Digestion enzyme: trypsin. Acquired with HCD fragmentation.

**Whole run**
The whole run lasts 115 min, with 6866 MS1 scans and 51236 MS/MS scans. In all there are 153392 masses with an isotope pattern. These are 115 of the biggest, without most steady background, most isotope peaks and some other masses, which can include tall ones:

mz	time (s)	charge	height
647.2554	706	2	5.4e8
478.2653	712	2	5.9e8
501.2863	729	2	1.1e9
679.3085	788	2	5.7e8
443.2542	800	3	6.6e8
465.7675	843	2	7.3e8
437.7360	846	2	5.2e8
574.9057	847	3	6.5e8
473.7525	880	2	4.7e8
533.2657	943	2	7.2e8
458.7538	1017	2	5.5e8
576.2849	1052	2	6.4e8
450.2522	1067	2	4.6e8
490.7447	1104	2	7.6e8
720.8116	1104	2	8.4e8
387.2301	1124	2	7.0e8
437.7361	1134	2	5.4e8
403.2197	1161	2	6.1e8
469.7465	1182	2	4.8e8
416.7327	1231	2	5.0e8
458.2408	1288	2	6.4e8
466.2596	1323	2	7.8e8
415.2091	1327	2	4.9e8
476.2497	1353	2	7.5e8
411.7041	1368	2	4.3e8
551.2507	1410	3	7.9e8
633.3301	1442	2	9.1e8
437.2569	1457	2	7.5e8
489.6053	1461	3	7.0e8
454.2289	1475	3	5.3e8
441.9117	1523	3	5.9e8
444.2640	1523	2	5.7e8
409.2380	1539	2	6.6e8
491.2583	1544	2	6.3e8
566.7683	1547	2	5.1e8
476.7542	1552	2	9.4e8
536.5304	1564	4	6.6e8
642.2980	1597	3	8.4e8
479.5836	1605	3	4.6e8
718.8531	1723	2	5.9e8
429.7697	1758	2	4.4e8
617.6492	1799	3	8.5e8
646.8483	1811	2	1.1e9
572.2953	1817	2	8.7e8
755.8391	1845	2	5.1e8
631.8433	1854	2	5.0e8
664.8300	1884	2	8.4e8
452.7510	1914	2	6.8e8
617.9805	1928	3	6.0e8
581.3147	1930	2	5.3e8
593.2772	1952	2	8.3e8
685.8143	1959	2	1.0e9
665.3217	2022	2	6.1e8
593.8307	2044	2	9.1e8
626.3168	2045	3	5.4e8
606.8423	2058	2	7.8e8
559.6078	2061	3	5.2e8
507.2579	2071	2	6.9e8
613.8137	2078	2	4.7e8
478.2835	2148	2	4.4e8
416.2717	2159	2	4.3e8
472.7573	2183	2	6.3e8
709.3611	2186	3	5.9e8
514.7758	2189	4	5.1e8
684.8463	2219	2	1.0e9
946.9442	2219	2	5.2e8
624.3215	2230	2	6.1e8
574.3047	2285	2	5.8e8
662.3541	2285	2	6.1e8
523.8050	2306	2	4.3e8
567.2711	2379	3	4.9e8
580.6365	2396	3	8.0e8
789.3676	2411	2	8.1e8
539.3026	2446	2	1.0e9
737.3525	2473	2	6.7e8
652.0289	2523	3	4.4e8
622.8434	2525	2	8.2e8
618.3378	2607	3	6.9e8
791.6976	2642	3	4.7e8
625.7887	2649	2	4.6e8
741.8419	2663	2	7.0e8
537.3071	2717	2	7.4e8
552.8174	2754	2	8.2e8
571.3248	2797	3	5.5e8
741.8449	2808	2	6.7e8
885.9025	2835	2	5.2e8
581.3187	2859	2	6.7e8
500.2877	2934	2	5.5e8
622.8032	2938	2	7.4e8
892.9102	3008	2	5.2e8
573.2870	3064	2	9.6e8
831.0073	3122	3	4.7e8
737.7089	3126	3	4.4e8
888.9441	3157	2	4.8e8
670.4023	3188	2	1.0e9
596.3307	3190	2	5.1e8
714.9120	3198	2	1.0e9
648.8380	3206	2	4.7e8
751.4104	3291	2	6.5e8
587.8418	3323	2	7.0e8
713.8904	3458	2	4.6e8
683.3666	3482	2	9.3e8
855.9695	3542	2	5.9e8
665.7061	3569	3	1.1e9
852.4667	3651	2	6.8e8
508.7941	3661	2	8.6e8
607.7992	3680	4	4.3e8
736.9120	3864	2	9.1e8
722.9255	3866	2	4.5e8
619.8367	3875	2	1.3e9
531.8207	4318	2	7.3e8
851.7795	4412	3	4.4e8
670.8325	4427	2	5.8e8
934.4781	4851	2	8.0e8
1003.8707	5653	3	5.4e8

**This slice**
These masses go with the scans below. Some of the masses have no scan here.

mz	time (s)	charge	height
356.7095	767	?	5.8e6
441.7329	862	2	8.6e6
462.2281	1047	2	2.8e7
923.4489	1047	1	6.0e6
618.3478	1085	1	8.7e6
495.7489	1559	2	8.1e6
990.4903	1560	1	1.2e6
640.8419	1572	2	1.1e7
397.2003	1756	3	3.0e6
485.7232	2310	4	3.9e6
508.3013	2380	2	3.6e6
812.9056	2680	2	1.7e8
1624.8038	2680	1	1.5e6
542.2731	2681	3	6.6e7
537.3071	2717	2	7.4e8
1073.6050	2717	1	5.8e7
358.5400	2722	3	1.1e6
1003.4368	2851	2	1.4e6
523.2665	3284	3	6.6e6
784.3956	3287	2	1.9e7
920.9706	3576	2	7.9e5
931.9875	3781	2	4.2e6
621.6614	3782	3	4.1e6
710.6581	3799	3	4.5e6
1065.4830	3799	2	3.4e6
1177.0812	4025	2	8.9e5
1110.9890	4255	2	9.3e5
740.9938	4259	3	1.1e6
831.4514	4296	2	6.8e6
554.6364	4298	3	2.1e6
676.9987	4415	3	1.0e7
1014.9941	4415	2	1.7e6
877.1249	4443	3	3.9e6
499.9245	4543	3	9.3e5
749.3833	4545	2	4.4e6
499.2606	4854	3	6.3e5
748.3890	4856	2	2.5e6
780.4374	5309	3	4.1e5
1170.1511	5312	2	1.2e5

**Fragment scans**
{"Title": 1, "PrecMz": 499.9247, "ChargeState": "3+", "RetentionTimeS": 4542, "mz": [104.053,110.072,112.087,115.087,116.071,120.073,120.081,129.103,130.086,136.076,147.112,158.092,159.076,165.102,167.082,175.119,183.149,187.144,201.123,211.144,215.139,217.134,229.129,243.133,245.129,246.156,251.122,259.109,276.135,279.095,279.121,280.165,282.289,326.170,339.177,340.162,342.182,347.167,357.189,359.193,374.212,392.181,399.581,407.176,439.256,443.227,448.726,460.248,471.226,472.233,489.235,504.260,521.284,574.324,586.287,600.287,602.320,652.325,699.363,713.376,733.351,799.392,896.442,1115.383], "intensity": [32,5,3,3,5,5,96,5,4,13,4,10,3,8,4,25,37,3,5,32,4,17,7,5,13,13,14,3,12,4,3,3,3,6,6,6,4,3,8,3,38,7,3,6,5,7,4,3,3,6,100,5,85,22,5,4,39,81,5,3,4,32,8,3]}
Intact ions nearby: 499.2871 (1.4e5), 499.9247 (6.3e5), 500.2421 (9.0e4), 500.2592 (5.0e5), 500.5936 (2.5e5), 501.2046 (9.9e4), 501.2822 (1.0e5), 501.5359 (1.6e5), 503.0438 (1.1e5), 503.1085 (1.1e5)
Assignments:
- 175.119: y1 +R
- 246.156: y2 +A
- 521.284: y4 +FQ
- 652.325: y5 +M
- 799.392: y6 +F
- 896.442: y7 +P
- 448.726: y7^2
- 211.144: b2 +PL
- 489.235: b4 +YD
- 602.320: b5 +I
- 158.092: y1-17
- 229.129: y2-17
- 357.189: y3-17
- 504.260: y4-17
- 471.226: b4-18
- 183.149: a2
- 574.324: a5
- 217.134: int(PF-28)
- 245.129: int(PF)
- 276.135: int(FQ)
- 326.170: int(DIP)
- 392.181: int(LYD)
- 407.176: int(MFQ)
- 104.053: Imm-M
- 112.087: Imm-R-17
- 120.081: Imm-F
- 136.076: Imm-Y
ID: PLYDIPFMFQAR
How sure: secure

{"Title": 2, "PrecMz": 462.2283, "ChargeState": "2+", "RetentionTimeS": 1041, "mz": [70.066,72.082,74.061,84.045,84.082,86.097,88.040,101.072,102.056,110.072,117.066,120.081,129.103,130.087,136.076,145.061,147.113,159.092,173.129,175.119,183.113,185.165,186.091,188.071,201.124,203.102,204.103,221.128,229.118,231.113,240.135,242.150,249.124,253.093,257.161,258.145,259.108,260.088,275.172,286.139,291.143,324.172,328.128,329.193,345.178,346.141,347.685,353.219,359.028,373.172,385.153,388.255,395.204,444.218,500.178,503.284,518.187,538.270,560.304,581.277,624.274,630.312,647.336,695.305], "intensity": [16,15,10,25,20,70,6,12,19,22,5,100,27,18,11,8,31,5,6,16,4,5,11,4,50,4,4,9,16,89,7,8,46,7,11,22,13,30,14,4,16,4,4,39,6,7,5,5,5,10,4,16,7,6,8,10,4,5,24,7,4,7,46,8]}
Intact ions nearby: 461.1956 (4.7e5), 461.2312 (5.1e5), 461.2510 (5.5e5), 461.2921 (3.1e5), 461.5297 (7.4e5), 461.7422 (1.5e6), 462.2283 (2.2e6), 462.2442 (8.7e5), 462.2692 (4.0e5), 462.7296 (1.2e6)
Assignments:
- 147.113: y1 +K
- 275.172: y2 +Q
- 388.255: y3 +L
- 503.284: y4 +D
- 560.304: y5 +G
- 647.336: y6 +S
- 324.172: y6^2
- 129.103: y1-18
- 130.087: y1-17
- 257.161: y2-18
- 258.145: y2-17
- 630.312: y6-17
- 259.108: b2-18
- 346.141: b3-18
- 518.187: b5-18
- 102.056: a1
- 249.124: a2
- 117.066: int(SG-28)
- 145.061: int(SG)
- 201.124: int(DL-28)
- 229.118: int(DL)
- 242.150: int(LQ)
- 260.088: int(SGD)
- 286.139: int(GDL)
- 373.172: int(SGDL)
- 84.045: Imm-E-18
- 84.082: Imm-K-17
- 86.097: Imm-L/I
- 88.040: Imm-D
- 101.072: Imm-Q
- 120.081: Imm-F
ID: EFSGDLQK
How sure: secure

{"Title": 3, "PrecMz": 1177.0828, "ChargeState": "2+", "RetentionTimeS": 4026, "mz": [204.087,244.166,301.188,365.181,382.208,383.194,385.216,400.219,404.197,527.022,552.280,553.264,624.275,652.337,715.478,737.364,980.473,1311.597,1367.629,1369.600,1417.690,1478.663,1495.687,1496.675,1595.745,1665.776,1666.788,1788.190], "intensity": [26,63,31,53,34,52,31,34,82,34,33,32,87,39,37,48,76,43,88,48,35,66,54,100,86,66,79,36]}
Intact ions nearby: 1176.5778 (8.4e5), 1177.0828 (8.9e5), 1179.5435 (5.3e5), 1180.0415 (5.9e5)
Assignments:
- 244.166: y2 +PK
- 404.197: y3 +C[+57.0215]
- 624.275: y5 +GY
- 737.364: y6 +L
- 980.473: y8 +GW
- 1367.629: y12
- 1495.687: y13 +Q
- 1665.776: y15 +AV
- 400.219: b4
- 1478.663: y13-17
- 382.208: b4-18
- 383.194: b4-17
- 301.188: a3
- 1666.788: y15 isotope
ID: QLSASTVAVQGSGWGWLGYC[+57.0215]PK via the M+1 peak
How sure: probable

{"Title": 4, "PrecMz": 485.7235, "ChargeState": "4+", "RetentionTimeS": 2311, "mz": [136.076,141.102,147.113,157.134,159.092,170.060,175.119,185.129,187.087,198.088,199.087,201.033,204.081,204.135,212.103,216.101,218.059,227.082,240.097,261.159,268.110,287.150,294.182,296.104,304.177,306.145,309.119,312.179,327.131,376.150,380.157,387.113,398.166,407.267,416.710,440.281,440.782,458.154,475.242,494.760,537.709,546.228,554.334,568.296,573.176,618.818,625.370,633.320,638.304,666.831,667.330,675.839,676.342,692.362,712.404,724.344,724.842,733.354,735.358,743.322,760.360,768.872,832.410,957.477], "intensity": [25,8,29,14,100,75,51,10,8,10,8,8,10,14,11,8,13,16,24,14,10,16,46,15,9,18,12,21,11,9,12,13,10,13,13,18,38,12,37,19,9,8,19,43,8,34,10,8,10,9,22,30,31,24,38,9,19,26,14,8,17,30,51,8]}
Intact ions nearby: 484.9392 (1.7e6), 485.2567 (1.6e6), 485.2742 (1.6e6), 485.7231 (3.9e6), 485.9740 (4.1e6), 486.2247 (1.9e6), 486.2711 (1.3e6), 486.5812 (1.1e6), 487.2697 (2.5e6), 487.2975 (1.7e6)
Assignments:
- 175.119: y1 +R
- 312.179: y2 +H
- 475.242: y3 +Y
- 638.304: y4 +Y
- 735.358: y5 +P
- 832.410: y6 +P
- 416.710: y6^2
- 494.760: y7^2 +R
- 568.296: y8^2 +F
- 618.818: y9^2 +T
- 675.839: y10^2 +N
- 733.354: y11^2 +D
- 768.872: y12^2 +A
- 666.831: y10-18^2
- 667.330: y10-17^2
- 724.344: y11-18^2
- 724.842: y11-17^2
- 760.360: y12-17^2
- 546.228: b9-17^2
- 218.059: int(GC[+57.0215])
- 304.177: int(FR)
- 136.076: Imm-Y
- 159.092: Imm-W
- 676.342: y10^2 isotope
ID: WGC[+57.0215]ADNTFRPPYYHR
How sure: secure

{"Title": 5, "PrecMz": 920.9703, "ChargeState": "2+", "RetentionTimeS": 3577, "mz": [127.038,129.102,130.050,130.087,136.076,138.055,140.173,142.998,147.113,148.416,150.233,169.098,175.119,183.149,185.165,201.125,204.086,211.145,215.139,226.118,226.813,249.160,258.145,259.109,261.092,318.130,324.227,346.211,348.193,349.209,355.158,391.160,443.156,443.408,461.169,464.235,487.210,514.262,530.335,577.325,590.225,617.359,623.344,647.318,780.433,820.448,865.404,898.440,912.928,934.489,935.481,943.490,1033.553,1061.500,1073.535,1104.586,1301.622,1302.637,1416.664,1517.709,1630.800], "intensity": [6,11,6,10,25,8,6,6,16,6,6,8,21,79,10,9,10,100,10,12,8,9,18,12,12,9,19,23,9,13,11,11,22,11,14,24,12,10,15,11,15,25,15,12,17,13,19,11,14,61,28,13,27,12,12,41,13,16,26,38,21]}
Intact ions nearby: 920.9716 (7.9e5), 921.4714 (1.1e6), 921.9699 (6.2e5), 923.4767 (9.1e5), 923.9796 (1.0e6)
Assignments:
- 147.113: y1 +K
- 346.211: y3 +AQ
- 530.335: y5 +AL
- 617.359: y6 +S
- 780.433: y7 +Y
- 943.490: y8 +Y
- 1301.622: y11 +TEQ
- 1416.664: y12 +D
- 1517.709: y13 +T
- 1630.800: y14 +L
- 211.145: b2 +PL
- 324.227: b3 +L
- 898.440: b8
- 1061.500: b9 +Y
- 129.102: y1-18
- 130.087: y1-17
- 258.145: y2-17
- 623.344: b6-18
- 183.149: a2
- 215.139: int(LT)
- 318.130: int(TDT)
- 136.076: Imm-Y
- 1302.637: y11 isotope
ID: PLLTDTEQYYSALAQK
How sure: secure

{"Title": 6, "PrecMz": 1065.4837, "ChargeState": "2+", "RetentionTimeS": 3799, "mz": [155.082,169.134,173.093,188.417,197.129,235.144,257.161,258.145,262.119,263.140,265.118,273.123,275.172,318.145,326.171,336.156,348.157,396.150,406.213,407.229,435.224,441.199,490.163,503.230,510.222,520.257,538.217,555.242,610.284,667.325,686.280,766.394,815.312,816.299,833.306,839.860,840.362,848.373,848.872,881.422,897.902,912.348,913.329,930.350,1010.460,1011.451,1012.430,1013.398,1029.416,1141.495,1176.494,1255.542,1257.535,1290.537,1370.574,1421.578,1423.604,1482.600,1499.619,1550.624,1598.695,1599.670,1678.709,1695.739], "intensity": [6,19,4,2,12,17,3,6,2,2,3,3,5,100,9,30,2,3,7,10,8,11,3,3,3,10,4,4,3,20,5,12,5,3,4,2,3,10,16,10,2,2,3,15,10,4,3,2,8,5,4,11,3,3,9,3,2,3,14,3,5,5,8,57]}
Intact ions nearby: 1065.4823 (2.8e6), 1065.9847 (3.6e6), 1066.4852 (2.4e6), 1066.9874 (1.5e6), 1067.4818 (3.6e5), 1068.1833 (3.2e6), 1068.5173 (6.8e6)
Assignments:
- 275.172: y2 +QK
- 406.213: y3 +M
- 520.257: y4 +N
- 667.325: y5 +F
- 766.394: y6 +V
- 881.422: y7 +D
- 1010.460: y8 +E
- 1141.495: y9 +M
- 1255.542: y10 +N
- 1370.574: y11 +D
- 1499.619: y12 +E
- 1598.695: y13 +V
- 1695.739: y14 +P
- 848.373: y14^2
- 897.902: y15^2 +V
- 173.093: b2 +AT
- 336.156: b3 +Y
- 435.224: b4 +V
- 257.161: y2-18
- 258.145: y2-17
- 503.230: y4-17
- 1482.600: y12-17
- 1678.709: y14-17
- 839.860: y14-17^2
- 155.082: b2-18
- 318.145: b3-18
- 407.229: a4
- 169.134: int(VP-28)
- 197.129: int(VP)
- 235.144: int(YV-28)
- 262.119: int(FN)
- 263.140: int(YV)
- 265.118: int(TY)
- 326.171: int(PVE)
- 441.199: int(PVED)
- 490.163: int(EDNM)
- 555.242: int(PVEDN)
- 686.280: int(PVEDNM)
- 840.362: y14-17^2 isotope
- 848.872: y14^2 isotope
ID: ATYVPVEDNMEDVFNMQK
How sure: secure

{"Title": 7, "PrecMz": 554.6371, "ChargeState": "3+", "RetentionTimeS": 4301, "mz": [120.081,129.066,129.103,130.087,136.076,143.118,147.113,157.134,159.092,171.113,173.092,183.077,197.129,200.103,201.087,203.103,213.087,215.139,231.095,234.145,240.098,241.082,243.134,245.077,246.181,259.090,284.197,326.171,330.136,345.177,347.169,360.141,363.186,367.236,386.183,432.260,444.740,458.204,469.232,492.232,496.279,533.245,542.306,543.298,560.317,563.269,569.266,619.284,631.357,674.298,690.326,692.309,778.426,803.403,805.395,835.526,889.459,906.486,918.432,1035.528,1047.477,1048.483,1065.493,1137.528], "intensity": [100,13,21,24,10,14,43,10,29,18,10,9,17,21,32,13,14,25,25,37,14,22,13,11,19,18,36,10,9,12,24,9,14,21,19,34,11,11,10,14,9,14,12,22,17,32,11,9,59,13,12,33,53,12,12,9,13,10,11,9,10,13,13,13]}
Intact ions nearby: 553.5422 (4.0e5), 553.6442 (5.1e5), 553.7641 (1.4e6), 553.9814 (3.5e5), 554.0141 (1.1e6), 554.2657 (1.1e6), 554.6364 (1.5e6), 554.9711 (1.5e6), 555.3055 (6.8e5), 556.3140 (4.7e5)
Assignments:
- 147.113: y1 +K
- 246.181: y2 +V
- 432.260: y3 +W
- 560.317: y4 +Q
- 631.357: y5 +A
- 778.426: y6 +F
- 906.486: y7 +Q
- 1035.528: y8 +E
- 171.113: b2 +LG
- 284.197: b3 +I
- 129.103: y1-18
- 130.087: y1-17
- 542.306: y4-18
- 543.298: y4-17
- 889.459: y7-17
- 143.118: a2
- 197.129: int(LT-18)
- 200.103: int(AQ)
- 215.139: int(LT)
- 241.082: int(EE-18)
- 259.090: int(EE)
- 347.169: int(QFA)
- 360.141: int(TEE)
- 386.183: int(AQW)
- 120.081: Imm-F
- 159.092: Imm-W
ID: LGILTEEQFAQWVK
How sure: secure

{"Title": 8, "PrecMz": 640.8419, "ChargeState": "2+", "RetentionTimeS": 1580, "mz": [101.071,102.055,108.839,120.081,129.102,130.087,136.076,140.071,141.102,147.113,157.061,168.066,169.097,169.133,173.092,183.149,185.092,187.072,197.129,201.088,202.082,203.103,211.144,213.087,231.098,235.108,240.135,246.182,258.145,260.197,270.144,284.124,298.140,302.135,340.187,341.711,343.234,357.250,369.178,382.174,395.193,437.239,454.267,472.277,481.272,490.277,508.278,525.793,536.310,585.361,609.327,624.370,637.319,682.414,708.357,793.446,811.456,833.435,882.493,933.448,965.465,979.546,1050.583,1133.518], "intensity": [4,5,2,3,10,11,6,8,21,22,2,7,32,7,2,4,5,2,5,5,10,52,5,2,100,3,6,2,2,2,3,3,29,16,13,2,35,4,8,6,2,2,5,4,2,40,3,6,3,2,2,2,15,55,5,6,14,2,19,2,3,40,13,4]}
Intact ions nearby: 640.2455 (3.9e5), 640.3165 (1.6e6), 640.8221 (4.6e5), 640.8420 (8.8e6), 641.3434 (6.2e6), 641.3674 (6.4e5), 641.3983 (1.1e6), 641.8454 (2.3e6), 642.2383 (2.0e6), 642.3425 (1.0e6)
Assignments:
- 147.113: y1 +K
- 246.182: y2 +V
- 343.234: y3 +P
- 472.277: y4 +E
- 585.361: y5 +L
- 682.414: y6 +P
- 341.711: y6^2
- 811.456: y7 +E
- 882.493: y8 +A
- 979.546: y9 +P
- 490.277: y9^2
- 1050.583: y10 +A
- 525.793: y10^2
- 231.098: b2 +TE
- 302.135: b3 +A
- 129.102: y1-18
- 130.087: y1-17
- 454.267: y4-18
- 793.446: y7-18
- 481.272: y9-18^2
- 213.087: b2-18
- 284.124: b3-18
- 203.103: a2
- 141.102: int(AP-28)
- 169.097: int(AP)
- 169.133: int(PV-28)
- 173.092: int(EA-28)
- 183.149: int(PL-28)
- 197.129: int(PV)
- 201.088: int(EA)
- 211.144: int(PL)
- 240.135: int(APA)
- 298.140: int(EAP)
- 340.187: int(EPL)
- 369.178: int(EAPA)
- 395.193: int(PAEP)
- 437.239: int(PLEP)
- 508.278: int(PAEPL)
- 536.310: int(PLEPV)
- 637.319: int(PAEPLE)
- 102.055: Imm-E
ID: TEAPAEPLEPVK
How sure: secure

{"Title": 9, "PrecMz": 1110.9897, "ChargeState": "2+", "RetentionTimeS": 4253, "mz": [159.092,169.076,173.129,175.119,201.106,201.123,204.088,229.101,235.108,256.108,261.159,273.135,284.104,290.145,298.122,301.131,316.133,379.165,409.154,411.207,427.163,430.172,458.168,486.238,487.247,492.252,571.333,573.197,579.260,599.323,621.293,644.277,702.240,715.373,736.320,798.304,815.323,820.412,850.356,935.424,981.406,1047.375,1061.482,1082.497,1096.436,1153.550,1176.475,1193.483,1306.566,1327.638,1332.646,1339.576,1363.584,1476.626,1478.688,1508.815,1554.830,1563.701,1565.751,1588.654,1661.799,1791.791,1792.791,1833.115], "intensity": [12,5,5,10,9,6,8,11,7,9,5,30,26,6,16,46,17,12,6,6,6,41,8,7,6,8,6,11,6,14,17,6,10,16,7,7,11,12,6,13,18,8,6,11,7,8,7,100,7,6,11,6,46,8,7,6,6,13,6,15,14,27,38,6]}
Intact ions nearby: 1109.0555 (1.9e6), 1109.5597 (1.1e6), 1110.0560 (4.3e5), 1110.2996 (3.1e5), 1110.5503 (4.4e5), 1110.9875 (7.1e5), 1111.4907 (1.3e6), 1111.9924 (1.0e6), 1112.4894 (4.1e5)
Assignments:
- 379.165: y3 +CEK
- 492.252: y4 +I
- 621.293: y5 +E
- 736.320: y6 +D
- 850.356: y7 +N
- 981.406: y8 +M
- 1096.436: y9 +D
- 1193.483: y10 +P
- 1306.566: y11 +I
- 1363.584: y12 +G
- 1563.701: y14 +SI
- 1791.791: y16 +PM
- 301.131: b2 +NW
- 430.172: b3 +E
- 1176.475: y10-17
- 284.104: b2-17
- 273.135: a2
- 173.129: int(SI-28)
- 201.106: int(PM-28)
- 201.123: int(SI)
- 229.101: int(PM)
- 298.122: int(PMS-18)
- 316.133: int(PMS)
- 458.168: int(PDMN)
- 486.238: int(PMSIG)
- 573.197: int(PDMND)
- 599.323: int(PMSIGI)
- 702.240: int(PDMNDE)
- 159.092: Imm-W
- 1792.791: y16 isotope
ID: NWEPMSIGIPDMNDEICEK
How sure: secure

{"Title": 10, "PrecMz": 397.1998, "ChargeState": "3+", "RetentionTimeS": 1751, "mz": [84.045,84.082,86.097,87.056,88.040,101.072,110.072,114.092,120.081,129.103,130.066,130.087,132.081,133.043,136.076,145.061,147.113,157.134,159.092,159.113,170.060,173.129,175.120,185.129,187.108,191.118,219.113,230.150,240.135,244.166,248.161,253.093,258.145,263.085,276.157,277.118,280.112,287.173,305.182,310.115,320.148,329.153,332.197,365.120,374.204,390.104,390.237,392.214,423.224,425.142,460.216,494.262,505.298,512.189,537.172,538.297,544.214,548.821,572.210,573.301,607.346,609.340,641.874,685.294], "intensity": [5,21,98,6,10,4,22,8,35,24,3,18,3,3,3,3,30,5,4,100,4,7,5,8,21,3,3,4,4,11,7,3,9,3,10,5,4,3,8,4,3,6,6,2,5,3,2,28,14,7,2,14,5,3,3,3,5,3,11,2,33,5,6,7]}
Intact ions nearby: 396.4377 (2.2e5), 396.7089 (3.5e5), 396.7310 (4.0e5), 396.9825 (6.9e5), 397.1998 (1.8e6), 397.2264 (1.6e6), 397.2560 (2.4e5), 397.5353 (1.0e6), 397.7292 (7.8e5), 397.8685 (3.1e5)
Assignments:
- 147.113: y1 +K
- 248.161: y2 +T
- 305.182: y3 +G
- 392.214: y4 +S
- 505.298: y5 +I
- 425.142: b4
- 572.210: b5 +F
- 685.294: b6 +L
- 129.103: y1-18
- 130.087: y1-17
- 230.150: y2-18
- 287.173: y3-18
- 374.204: y4-18
- 88.040: a1
- 145.061: a2
- 544.214: a5
- 240.135: int(ISG-18)
- 253.093: int(DH)
- 258.145: int(ISG)
- 310.115: int(GDH)
- 84.082: Imm-K-17
- 86.097: Imm-L/I
- 110.072: Imm-H
- 120.081: Imm-F
ID: DGDHFLISGTK
How sure: secure

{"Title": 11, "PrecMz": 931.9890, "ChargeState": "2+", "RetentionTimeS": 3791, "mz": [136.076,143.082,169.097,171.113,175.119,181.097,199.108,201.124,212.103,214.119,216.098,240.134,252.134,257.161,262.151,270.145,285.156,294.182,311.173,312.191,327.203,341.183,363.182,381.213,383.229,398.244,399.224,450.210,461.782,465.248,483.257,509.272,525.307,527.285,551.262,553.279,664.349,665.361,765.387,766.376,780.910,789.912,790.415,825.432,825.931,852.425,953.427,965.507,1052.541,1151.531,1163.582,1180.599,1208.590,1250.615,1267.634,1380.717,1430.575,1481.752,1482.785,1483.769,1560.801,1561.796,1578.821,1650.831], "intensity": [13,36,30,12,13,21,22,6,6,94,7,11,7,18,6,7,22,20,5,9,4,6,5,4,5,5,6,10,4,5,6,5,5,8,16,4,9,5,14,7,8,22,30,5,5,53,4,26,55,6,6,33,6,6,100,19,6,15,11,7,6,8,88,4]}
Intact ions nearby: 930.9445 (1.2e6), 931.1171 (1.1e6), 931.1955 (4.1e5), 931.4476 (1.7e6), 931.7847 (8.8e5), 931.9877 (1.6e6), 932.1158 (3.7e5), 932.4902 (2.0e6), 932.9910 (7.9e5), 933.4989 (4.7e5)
Assignments:
- 175.119: y1 +R
- 363.182: y3 +GM
- 450.210: y4 +S
- 551.262: y5 +T
- 664.349: y6 +L
- 765.387: y7 +T
- 852.425: y8 +S
- 965.507: y9 +I
- 1052.541: y10 +S
- 1180.599: y11 +Q
- 1267.634: y12 +S
- 1380.717: y13 +I
- 1481.752: y14 +T
- 1578.821: y15 +P
- 789.912: y15^2
- 825.432: y16^2 +A
- 143.082: b2 +AA
- 214.119: b3 +A
- 285.156: b4 +A
- 483.257: b6 +PT
- 1163.582: y11-17
- 1250.615: y12-17
- 1560.801: y15-18
- 1561.796: y15-17
- 780.910: y15-18^2
- 465.248: b6-18
- 665.361: b8-18
- 1482.785: b16-18
- 1483.769: b16-17
- 257.161: a4
- 169.097: int(AP)
- 171.113: int(PT-28)
- 181.097: int(PT-18)
- 199.108: int(PT)
- 201.124: int(IS)
- 216.098: int(SQ)
- 240.134: int(AAP)
- 252.134: int(APT-18)
- 270.145: int(APT)
- 294.182: int(PTI-18)
- 311.173: int(AAAP)
- 312.191: int(PTI)
- 341.183: int(AAPT)
- 383.229: int(APTI)
- 399.224: int(PTIS)
- 527.285: int(PTISQ)
- 790.415: y15^2 isotope
- 825.931: y16^2 isotope
ID: AAAAPTISQSISTLTSGMR
How sure: secure

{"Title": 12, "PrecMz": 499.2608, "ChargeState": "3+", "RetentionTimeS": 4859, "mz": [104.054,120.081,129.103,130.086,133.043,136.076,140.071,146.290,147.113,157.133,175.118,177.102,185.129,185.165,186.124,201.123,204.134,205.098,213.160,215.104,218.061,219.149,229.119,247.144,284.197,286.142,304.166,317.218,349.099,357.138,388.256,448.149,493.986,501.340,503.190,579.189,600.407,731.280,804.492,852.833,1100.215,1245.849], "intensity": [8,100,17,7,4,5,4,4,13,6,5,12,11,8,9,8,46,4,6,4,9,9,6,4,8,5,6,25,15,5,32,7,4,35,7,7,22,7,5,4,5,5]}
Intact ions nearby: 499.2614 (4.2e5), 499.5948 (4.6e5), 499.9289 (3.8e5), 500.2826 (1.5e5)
Assignments:
- 147.113: y1 +K
- 204.134: y2 +G
- 317.218: y3 +L
- 388.256: y4 +A
- 501.340: y5 +L
- 600.407: y6 +V
- 804.492: y8 +GF
- 448.149: b4
- 579.189: b5 +M
- 129.103: y1-18
- 130.086: y1-17
- 186.124: y2-18
- 731.280: b7-18
- 157.133: int(LA-28)
- 177.102: int(GF-28)
- 185.129: int(LA)
- 185.165: int(VL-28)
- 205.098: int(GF)
- 213.160: int(VL)
- 218.061: int(C[+57.0215]G)
- 219.149: int(FV-28)
- 247.144: int(FV)
- 284.197: int(VLA)
- 304.166: int(GFV)
- 349.099: int(C[+57.0215]GM)
- 104.054: Imm-M
- 120.081: Imm-F
- 133.043: Imm-C(cam)
ID: TEC[+57.0215]GMLGFVLALGK
How sure: secure

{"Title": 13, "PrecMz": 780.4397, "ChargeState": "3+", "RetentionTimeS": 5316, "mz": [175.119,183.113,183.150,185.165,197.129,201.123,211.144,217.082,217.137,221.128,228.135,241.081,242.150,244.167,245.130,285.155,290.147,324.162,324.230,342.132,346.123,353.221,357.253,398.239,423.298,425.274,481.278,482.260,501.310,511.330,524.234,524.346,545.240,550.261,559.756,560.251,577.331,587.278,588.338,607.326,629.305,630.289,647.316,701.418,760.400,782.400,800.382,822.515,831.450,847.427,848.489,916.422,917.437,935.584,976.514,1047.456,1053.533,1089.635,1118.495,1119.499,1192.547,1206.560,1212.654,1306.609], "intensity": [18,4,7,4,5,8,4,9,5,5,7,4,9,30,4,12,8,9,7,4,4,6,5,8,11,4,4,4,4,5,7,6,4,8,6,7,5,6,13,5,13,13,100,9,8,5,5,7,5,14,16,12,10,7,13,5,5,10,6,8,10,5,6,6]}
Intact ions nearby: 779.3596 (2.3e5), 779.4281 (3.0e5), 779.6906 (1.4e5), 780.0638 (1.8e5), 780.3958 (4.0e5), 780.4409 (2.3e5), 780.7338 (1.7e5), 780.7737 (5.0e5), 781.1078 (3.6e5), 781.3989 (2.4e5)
Assignments:
- 175.119: y1 +R
- 290.147: y2 +D
- 550.261: y4 +PY
- 647.316: y5 +P
- 324.162: y5^2
- 760.400: y6 +L
- 847.427: y7 +S
- 1192.547: y10 +SEE
- 228.135: b2 +LN
- 285.155: b3 +G
- 398.239: b4 +L
- 511.330: b5 +I
- 822.515: b8 +TPI
- 935.584: b9 +L
- 629.305: y5-18
- 630.289: y5-17
- 183.113: int(IS-18)
- 183.150: int(PI-28)
- 201.123: int(IS)
- 211.144: int(PI)
- 217.082: int(SE)
- 324.230: int(PIL)
- 346.123: int(SEE)
- 423.298: int(PILV)
- 425.274: int(LITP)
ID: LNGLITPILVISEESLPPYDR
How sure: probable
Another precursor seems to contribute: VAMQDATAQMAMLQFISSGLPK/3 at m/z 780.06, with y2 244.167, y3 357.253, b5 545.240, y6 588.338, y7 701.418, y8 848.489, b9 916.422, b10 1047.456, y10 1089.635, b11 1118.495

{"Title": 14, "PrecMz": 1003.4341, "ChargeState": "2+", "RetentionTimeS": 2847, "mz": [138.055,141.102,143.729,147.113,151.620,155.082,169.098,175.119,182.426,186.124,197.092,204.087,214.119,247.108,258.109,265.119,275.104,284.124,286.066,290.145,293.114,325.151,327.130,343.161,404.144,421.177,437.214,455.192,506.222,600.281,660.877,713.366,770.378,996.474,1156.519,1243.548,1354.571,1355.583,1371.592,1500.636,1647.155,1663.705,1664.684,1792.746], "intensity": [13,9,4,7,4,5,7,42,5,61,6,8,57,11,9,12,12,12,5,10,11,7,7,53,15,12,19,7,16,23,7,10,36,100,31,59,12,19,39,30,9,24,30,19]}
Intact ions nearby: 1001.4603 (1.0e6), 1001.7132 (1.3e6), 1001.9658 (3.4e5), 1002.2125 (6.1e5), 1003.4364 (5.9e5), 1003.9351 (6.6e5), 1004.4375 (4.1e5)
Assignments:
- 175.119: y1 +R
- 290.145: y2 +D
- 437.214: y3 +F
- 600.281: y4 +Y
- 713.366: y5 +L
- 770.378: y6 +G
- 996.474: y8 +PE
- 1156.519: y9 +C[+57.0215]
- 1243.548: y10 +S
- 1371.592: y11 +Q
- 1500.636: y12 +E
- 1663.705: y13 +Y
- 1792.746: y14 +E
- 214.119: b2 +NV
- 343.161: b3 +E
- 506.222: b4 +Y
- 1354.571: y11-17
- 197.092: b2-17
- 325.151: b3-18
- 186.124: a2
- 258.109: int(EQ)
- 265.119: int(EY-28)
- 275.104: int(EY-18)
- 284.124: int(PEG)
- 293.114: int(EY)
- 1355.583: y11-17 isotope
ID: NVEYEQSC[+57.0215]PEGLYFDR
How sure: secure

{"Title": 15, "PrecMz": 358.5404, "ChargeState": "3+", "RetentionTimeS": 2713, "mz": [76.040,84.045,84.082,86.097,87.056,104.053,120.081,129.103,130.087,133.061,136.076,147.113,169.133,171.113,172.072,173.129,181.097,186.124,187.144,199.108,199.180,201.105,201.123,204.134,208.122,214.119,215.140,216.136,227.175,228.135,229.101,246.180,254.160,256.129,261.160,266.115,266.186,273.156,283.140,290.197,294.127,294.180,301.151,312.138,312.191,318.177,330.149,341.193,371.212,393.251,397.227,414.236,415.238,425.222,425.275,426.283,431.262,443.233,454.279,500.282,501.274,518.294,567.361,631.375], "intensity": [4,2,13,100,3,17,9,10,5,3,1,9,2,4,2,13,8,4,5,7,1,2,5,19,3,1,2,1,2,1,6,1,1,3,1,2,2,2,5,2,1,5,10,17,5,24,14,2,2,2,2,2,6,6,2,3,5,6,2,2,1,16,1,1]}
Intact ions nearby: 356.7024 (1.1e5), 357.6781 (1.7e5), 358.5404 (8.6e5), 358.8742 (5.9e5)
Assignments:
- 147.113: y1 +K
- 204.134: y2 +G
- 318.177: y3 +N
- 431.262: y4 +I
- 216.136: y4^2
- 518.294: y5 +S
- 631.375: y6 +L
- 229.101: b2 +MP
- 330.149: b3 +T
- 443.233: b4 +I
- 129.103: y1-18
- 130.087: y1-17
- 186.124: y2-18
- 301.151: y3-17
- 414.236: y4-17
- 500.282: y5-18
- 312.138: b3-18
- 425.222: b4-18
- 201.105: a2
- 415.238: a4
- 171.113: int(PT-28)
- 172.072: int(NG)
- 173.129: int(LS-28)
- 181.097: int(PT-18)
- 187.144: int(TI-28)
- 199.108: int(PT)
- 199.180: int(IL-28)
- 201.123: int(LS)
- 215.140: int(TI)
- 227.175: int(IL)
- 228.135: int(IN)
- 294.180: int(PTI-18)
- 312.191: int(PTI)
- 425.275: int(PTIL)
- 84.082: Imm-K-17
- 86.097: Imm-L/I
- 87.056: Imm-N
- 104.053: Imm-M
ID: MPTILSINGK
How sure: secure

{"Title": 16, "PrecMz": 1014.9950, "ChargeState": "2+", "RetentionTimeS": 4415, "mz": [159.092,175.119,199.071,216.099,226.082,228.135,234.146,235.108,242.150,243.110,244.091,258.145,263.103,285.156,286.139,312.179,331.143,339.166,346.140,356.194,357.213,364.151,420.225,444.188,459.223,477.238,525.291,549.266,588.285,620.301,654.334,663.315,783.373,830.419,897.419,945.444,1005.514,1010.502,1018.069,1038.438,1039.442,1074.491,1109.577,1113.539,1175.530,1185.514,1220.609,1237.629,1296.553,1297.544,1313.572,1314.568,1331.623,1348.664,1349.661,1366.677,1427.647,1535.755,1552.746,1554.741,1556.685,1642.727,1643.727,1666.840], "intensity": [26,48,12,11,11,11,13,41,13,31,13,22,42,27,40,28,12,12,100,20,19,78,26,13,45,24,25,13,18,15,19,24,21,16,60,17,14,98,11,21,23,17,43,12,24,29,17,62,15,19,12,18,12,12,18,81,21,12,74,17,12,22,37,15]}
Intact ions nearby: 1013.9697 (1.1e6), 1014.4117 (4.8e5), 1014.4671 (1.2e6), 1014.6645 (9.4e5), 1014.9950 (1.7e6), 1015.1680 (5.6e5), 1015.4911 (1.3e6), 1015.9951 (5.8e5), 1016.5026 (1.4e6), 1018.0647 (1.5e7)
Assignments:
- 175.119: y1 +R
- 312.179: y2 +H
- 525.291: y4 +NV
- 654.334: y5 +E
- 783.373: y6 +E
- 897.419: y7 +N
- 1010.502: y8 +L
- 1109.577: y9 +V
- 1237.629: y10 +Q
- 1366.677: y11 +E
- 1552.746: y12 +W
- 263.103: b2 +DF
- 364.151: b3 +T
- 477.238: b4 +L
- 663.315: b5 +W
- 1220.609: y10-17
- 1348.664: y11-18
- 1349.661: y11-17
- 346.140: b3-18
- 459.223: b4-18
- 235.108: a2
- 216.099: int(NE-28)
- 226.082: int(NE-18)
- 228.135: int(QV)
- 244.091: int(NE)
- 444.188: int(WEQ)
- 159.092: Imm-W
ID: DFTLWEQVLNEENVHR
How sure: secure

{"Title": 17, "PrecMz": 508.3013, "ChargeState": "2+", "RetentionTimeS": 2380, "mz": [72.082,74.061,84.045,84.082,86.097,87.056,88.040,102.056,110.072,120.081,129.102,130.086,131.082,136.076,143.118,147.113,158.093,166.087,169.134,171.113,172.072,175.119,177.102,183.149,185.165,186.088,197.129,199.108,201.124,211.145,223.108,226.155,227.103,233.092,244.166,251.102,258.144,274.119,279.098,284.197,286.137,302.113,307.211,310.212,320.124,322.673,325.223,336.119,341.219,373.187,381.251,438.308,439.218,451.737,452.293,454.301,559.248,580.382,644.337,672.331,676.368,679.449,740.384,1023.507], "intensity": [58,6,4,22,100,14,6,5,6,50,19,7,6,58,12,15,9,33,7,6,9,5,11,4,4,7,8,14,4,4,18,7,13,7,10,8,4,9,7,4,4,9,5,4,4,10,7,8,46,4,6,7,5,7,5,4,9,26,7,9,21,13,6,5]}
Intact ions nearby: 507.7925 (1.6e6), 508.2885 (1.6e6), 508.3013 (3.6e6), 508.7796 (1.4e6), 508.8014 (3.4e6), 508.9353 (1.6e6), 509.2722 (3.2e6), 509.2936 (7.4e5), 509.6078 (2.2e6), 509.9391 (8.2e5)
Assignments:
- 166.087: y1 +F
- 223.108: y2 +G
- 226.155: b2 +KP
- 325.223: b3 +V
- 438.308: b4 +I
- 580.382: b6 +AA
- 679.449: b7 +V
- 320.124: y3-17
- 307.211: b3-18
- 284.197: int(VIA)
- 310.212: int(PVI)
- 381.251: int(PVIA)
- 72.082: Imm-V
- 84.082: Imm-K-17
- 86.097: Imm-L/I
- 87.056: Imm-N
- 120.081: Imm-F
ID: KPVIAAVNGF
How sure: secure

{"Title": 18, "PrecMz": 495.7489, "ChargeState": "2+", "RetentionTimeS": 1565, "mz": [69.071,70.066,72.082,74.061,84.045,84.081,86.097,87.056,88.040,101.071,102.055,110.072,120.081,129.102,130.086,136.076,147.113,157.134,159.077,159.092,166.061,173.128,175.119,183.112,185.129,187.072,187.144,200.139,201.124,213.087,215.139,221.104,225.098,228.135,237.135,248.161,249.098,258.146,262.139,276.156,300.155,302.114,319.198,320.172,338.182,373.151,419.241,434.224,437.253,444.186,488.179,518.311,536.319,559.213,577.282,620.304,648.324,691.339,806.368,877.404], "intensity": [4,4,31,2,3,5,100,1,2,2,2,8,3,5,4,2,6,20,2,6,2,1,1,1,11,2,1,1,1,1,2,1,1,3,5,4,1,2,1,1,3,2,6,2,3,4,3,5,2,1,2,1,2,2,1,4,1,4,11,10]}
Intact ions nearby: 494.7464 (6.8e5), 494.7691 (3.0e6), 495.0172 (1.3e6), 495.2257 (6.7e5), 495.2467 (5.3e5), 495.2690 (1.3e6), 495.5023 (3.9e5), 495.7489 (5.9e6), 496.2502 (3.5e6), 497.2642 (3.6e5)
Assignments:
- 147.113: y1 +K
- 248.161: y2 +T
- 319.198: y3 +A
- 434.224: y4 +D
- 620.304: y5 +W
- 691.339: y6 +A
- 806.368: y7 +D
- 877.404: y8 +A
- 185.129: b2 +IA
- 300.155: b3 +D
- 129.102: y1-18
- 130.086: y1-17
- 157.134: a2
- 159.077: int(AD-28)
- 187.072: int(AD)
- 302.114: int(WD)
- 373.151: int(DAW)
- 444.186: int(ADAW)
- 488.179: int(DAWD)
- 74.061: Imm-T
- 84.081: Imm-K-17
- 86.097: Imm-L/I
- 88.040: Imm-D
- 159.092: Imm-W
ID: IADAWDATK
How sure: secure

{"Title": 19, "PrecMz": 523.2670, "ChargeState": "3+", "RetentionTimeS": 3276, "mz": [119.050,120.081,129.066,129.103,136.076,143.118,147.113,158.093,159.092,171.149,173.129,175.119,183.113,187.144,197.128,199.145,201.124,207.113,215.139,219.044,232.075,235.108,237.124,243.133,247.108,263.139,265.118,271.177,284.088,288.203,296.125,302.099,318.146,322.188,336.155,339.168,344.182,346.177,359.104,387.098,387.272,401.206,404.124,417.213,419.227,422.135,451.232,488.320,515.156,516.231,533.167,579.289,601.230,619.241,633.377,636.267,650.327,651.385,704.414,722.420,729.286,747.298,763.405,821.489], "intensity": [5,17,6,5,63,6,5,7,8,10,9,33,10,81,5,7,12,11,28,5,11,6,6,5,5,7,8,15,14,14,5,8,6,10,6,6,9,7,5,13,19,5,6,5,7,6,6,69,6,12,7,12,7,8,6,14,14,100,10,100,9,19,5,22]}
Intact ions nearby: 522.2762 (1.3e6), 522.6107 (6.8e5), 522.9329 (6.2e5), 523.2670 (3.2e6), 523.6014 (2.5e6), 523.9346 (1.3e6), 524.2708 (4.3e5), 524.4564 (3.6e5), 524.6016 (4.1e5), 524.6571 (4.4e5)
Assignments:
- 175.119: y1 +R
- 288.203: y2 +I
- 387.272: y3 +V
- 488.320: y4 +T
- 651.385: y5 +Y
- 722.420: y6 +A
- 821.489: y7 +V
- 215.139: b2 +TL
- 344.182: b3 +E
- 401.206: b4 +G
- 516.231: b5 +D
- 619.241: b6 +C
- 747.298: b7 +Q
- 158.093: y1-17
- 271.177: y2-17
- 633.377: y5-18
- 704.414: y6-18
- 197.128: b2-18
- 601.230: b6-18
- 729.286: b7-18
- 187.144: a2
- 173.129: int(TV-28)
- 183.113: int(TV-18)
- 201.124: int(TV)
- 207.113: int(AY-28)
- 219.044: int(DC)
- 232.075: int(CQ)
- 235.108: int(AY)
- 237.124: int(YT-28)
- 243.133: int(LE)
- 247.108: int(YT-18)
- 265.118: int(YT)
- 284.088: int(EGD-18)
- 302.099: int(EGD)
- 318.146: int(AYT-18)
- 336.155: int(AYT)
- 404.124: int(GDCQ)
- 136.076: Imm-Y
ID: TLEGDCQVAYTVIR
How sure: secure

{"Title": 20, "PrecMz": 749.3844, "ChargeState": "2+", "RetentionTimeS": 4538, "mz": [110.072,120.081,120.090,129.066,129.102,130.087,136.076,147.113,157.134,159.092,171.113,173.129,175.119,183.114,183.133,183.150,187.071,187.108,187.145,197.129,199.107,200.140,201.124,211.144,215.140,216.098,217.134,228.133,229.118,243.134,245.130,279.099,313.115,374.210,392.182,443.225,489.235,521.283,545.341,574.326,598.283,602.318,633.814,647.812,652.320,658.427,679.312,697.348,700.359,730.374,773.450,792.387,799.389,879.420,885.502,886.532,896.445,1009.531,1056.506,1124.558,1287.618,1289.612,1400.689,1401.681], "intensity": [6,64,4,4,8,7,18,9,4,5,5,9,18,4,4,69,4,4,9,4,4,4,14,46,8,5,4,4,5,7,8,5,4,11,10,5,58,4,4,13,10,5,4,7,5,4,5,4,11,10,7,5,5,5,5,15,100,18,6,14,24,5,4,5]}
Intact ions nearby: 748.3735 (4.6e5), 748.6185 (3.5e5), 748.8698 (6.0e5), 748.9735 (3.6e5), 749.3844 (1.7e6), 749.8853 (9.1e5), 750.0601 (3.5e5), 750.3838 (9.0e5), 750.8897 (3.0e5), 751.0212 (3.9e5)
Same neutral mass as scan 1, in a different charge state and at about the same time. Recurring here: scan 1's b2, b4, b5, y1, y4, y5, y6 and y7.
Assignments:
- 175.119: y1 +R
- 521.283: y4 +FQA
- 652.320: y5 +M
- 799.389: y6 +F
- 896.445: y7 +P
- 1009.531: y8 +I
- 1287.618: y10 +YD
- 1400.689: y11 +L
- 211.144: b2 +PL
- 374.210: b3 +Y
- 489.235: b4 +D
- 602.318: b5 +I
- 1124.558: b9
- 879.420: y7-17
- 183.150: a2
- 574.326: a5
- 201.124: int(DI-28)
- 217.134: int(PF-28)
- 229.118: int(DI)
- 245.130: int(PF)
- 279.099: int(YD)
- 392.182: int(LYD)
- 120.081: Imm-F
- 136.076: Imm-Y
- 1401.681: y11 isotope
ID: PLYDIPFMFQAR
How sure: secure

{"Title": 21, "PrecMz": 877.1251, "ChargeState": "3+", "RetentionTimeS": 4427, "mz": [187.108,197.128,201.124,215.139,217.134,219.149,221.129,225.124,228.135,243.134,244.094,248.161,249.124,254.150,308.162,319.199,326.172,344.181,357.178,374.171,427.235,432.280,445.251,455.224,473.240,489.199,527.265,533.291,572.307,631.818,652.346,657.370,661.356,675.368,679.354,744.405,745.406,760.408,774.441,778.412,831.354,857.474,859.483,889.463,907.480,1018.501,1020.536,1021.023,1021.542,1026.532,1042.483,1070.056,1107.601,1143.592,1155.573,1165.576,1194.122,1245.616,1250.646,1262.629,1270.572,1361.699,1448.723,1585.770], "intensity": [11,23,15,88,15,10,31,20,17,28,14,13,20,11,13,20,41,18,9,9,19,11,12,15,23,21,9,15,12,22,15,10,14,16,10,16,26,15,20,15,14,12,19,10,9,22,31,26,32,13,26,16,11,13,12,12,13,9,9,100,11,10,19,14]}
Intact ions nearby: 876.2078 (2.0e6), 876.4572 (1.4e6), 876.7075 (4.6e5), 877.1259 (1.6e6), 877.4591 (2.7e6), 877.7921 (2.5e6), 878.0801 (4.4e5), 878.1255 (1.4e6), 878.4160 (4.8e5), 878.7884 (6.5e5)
Assignments:
- 248.161: y2 +TK
- 319.199: y3 +A
- 432.280: y4 +I
- 675.368: y6 +NE
- 774.441: y7 +V
- 889.463: y8 +D
- 1018.501: y9 +E
- 1165.576: y10 +F
- 1262.629: y11 +P
- 631.818: y11^2
- 1361.699: y12 +V
- 1448.723: y13 +S
- 1585.770: y14 +H
- 1020.536: y18^2
- 1070.056: y19^2 +V
- 1143.592: y20^2 +F
- 1194.122: y21^2 +T
- 1250.646: y22^2 +L
- 243.134: b2 +EL
- 344.181: b3 +T
- 1245.616: y11-17
- 225.124: b2-18
- 326.172: b3-18
- 473.240: b4-18
- 572.307: b5-18
- 215.139: a2
- 187.108: int(SV)
- 197.128: int(VP)
- 221.129: int(TF-28)
- 228.135: int(NL)
- 244.094: int(NE)
- 249.124: int(TF)
- 357.178: int(NEI)
- 374.171: int(PFE)
- 489.199: int(PFED)
ID: ELTFVNLNLHSVPFEDVNEIATK
How sure: secure

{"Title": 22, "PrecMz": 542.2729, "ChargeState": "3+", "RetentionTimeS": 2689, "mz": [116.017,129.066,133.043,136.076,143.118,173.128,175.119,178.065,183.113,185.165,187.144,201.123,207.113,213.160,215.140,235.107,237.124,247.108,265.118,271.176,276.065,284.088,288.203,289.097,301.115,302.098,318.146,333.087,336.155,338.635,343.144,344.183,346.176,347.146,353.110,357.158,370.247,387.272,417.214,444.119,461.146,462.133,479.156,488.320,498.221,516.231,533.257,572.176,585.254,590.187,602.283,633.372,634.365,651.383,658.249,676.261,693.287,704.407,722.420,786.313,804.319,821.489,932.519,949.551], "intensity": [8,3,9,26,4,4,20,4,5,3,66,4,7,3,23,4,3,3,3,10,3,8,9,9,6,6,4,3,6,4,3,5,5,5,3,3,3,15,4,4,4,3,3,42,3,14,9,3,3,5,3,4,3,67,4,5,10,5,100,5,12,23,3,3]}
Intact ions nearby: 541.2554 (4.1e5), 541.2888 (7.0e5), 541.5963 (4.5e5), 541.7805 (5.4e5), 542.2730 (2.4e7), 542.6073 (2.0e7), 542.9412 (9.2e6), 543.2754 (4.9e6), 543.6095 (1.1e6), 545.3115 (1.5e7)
Compared with scan 19, this peptide measures about 57.02 Da heavier. Shared peaks include that scan's b5, y1, y2, y3, y4, y5, y6 and y7. Shifted by that mass: that scan's b6 to 676.261, b7 to 804.319.
Assignments:
- 175.119: y1 +R
- 288.203: y2 +I
- 387.272: y3 +V
- 488.320: y4 +T
- 651.383: y5 +Y
- 722.420: y6 +A
- 821.489: y7 +V
- 949.551: y8 +Q
- 215.140: b2 +TL
- 344.183: b3 +E
- 516.231: b5 +GD
- 676.261: b6 +C[+57.0215]
- 804.319: b7 +Q
- 271.176: y2-17
- 370.247: y3-17
- 633.372: y5-18
- 704.407: y6-18
- 932.519: y8-17
- 498.221: b5-18
- 658.249: b6-18
- 786.313: b7-18
- 187.144: a2
- 173.128: int(TV-28)
- 183.113: int(TV-18)
- 185.165: int(VI-28)
- 201.123: int(TV)
- 207.113: int(AY-28)
- 213.160: int(VI)
- 235.107: int(AY)
- 237.124: int(YT-28)
- 247.108: int(YT-18)
- 265.118: int(YT)
- 276.065: int(DC[+57.0215])
- 284.088: int(EGD-18)
- 289.097: int(C[+57.0215]Q)
- 302.098: int(EGD)
- 318.146: int(AYT-18)
- 333.087: int(GDC[+57.0215])
- 336.155: int(AYT)
- 461.146: int(GDC[+57.0215]Q)
- 462.133: int(EGDC[+57.0215])
- 133.043: Imm-C(cam)
- 136.076: Imm-Y
ID: TLEGDC[+57.0215]QVAYTVIR
How sure: secure

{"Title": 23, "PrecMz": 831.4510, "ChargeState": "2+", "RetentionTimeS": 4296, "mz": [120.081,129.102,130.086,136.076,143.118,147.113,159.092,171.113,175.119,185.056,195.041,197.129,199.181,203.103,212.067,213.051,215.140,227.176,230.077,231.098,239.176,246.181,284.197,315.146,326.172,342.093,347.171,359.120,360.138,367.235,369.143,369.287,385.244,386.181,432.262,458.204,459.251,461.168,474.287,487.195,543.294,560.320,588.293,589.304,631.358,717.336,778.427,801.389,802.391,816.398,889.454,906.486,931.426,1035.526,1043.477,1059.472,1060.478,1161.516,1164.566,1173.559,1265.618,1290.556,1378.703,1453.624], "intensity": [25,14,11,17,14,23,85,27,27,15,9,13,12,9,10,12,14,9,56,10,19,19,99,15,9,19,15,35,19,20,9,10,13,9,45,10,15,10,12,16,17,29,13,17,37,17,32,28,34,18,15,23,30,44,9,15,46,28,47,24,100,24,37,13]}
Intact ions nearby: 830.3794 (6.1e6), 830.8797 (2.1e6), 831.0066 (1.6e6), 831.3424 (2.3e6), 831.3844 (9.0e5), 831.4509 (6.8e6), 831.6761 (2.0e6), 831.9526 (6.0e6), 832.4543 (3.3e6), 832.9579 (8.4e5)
Same neutral mass as scan 7, in a different charge state and at about the same time. Recurring here: scan 7's y1, y2, y3, y4, y5, y6, y7 and y8.
Assignments:
- 147.113: y1 +K
- 246.181: y2 +V
- 432.262: y3 +W
- 560.320: y4 +Q
- 631.358: y5 +A
- 778.427: y6 +F
- 906.486: y7 +Q
- 1035.526: y8 +E
- 1164.566: y9 +E
- 1265.618: y10 +T
- 1378.703: y11 +L
- 171.113: b2 +LG
- 284.197: b3 +I
- 129.102: y1-18
- 130.086: y1-17
- 543.294: y4-17
- 889.454: y7-17
- 143.118: a2
- 197.129: int(LT-18)
- 199.181: int(IL-28)
- 203.103: int(TE-28)
- 215.140: int(LT)
- 227.176: int(IL)
- 231.098: int(TE)
- 315.146: int(QW)
- 347.171: int(QFA)
- 360.138: int(TEE)
- 385.244: int(GILT)
- 386.181: int(AQW)
- 120.081: Imm-F
- 159.092: Imm-W
ID: LGILTEEQFAQWVK
How sure: secure

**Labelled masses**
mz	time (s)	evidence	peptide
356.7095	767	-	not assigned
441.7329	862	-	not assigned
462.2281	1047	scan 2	EFSGDLQK
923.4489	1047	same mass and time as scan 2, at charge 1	EFSGDLQK
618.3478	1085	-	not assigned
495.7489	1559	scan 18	IADAWDATK
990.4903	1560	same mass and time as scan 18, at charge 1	IADAWDATK
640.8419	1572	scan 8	TEAPAEPLEPVK
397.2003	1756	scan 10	DGDHFLISGTK
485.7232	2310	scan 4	WGC[+57.0215]ADNTFRPPYYHR
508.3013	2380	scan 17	KPVIAAVNGF
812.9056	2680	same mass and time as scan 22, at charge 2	TLEGDC[+57.0215]QVAYTVIR
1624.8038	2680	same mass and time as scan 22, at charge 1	TLEGDC[+57.0215]QVAYTVIR
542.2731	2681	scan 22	TLEGDC[+57.0215]QVAYTVIR
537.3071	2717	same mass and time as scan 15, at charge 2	MPTILSINGK
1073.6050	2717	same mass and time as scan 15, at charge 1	MPTILSINGK
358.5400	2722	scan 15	MPTILSINGK
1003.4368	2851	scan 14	NVEYEQSC[+57.0215]PEGLYFDR
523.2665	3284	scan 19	TLEGDCQVAYTVIR
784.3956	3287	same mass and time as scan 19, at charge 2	TLEGDCQVAYTVIR
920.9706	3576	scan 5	PLLTDTEQYYSALAQK
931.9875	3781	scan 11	AAAAPTISQSISTLTSGMR
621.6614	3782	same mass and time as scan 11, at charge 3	AAAAPTISQSISTLTSGMR
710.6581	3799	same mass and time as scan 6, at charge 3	ATYVPVEDNMEDVFNMQK
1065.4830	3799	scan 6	ATYVPVEDNMEDVFNMQK
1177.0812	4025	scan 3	QLSASTVAVQGSGWGWLGYC[+57.0215]PK via the M+1 peak
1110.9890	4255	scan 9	NWEPMSIGIPDMNDEICEK
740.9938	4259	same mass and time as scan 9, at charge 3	NWEPMSIGIPDMNDEICEK
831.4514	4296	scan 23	LGILTEEQFAQWVK
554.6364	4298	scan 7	LGILTEEQFAQWVK
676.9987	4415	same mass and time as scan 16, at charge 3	DFTLWEQVLNEENVHR
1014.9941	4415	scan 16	DFTLWEQVLNEENVHR
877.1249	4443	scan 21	ELTFVNLNLHSVPFEDVNEIATK
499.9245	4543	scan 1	PLYDIPFMFQAR
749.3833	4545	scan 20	PLYDIPFMFQAR
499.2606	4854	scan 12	TEC[+57.0215]GMLGFVLALGK
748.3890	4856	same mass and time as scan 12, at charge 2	TEC[+57.0215]GMLGFVLALGK
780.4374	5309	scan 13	LNGLITPILVISEESLPPYDR
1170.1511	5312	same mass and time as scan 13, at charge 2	LNGLITPILVISEESLPPYDR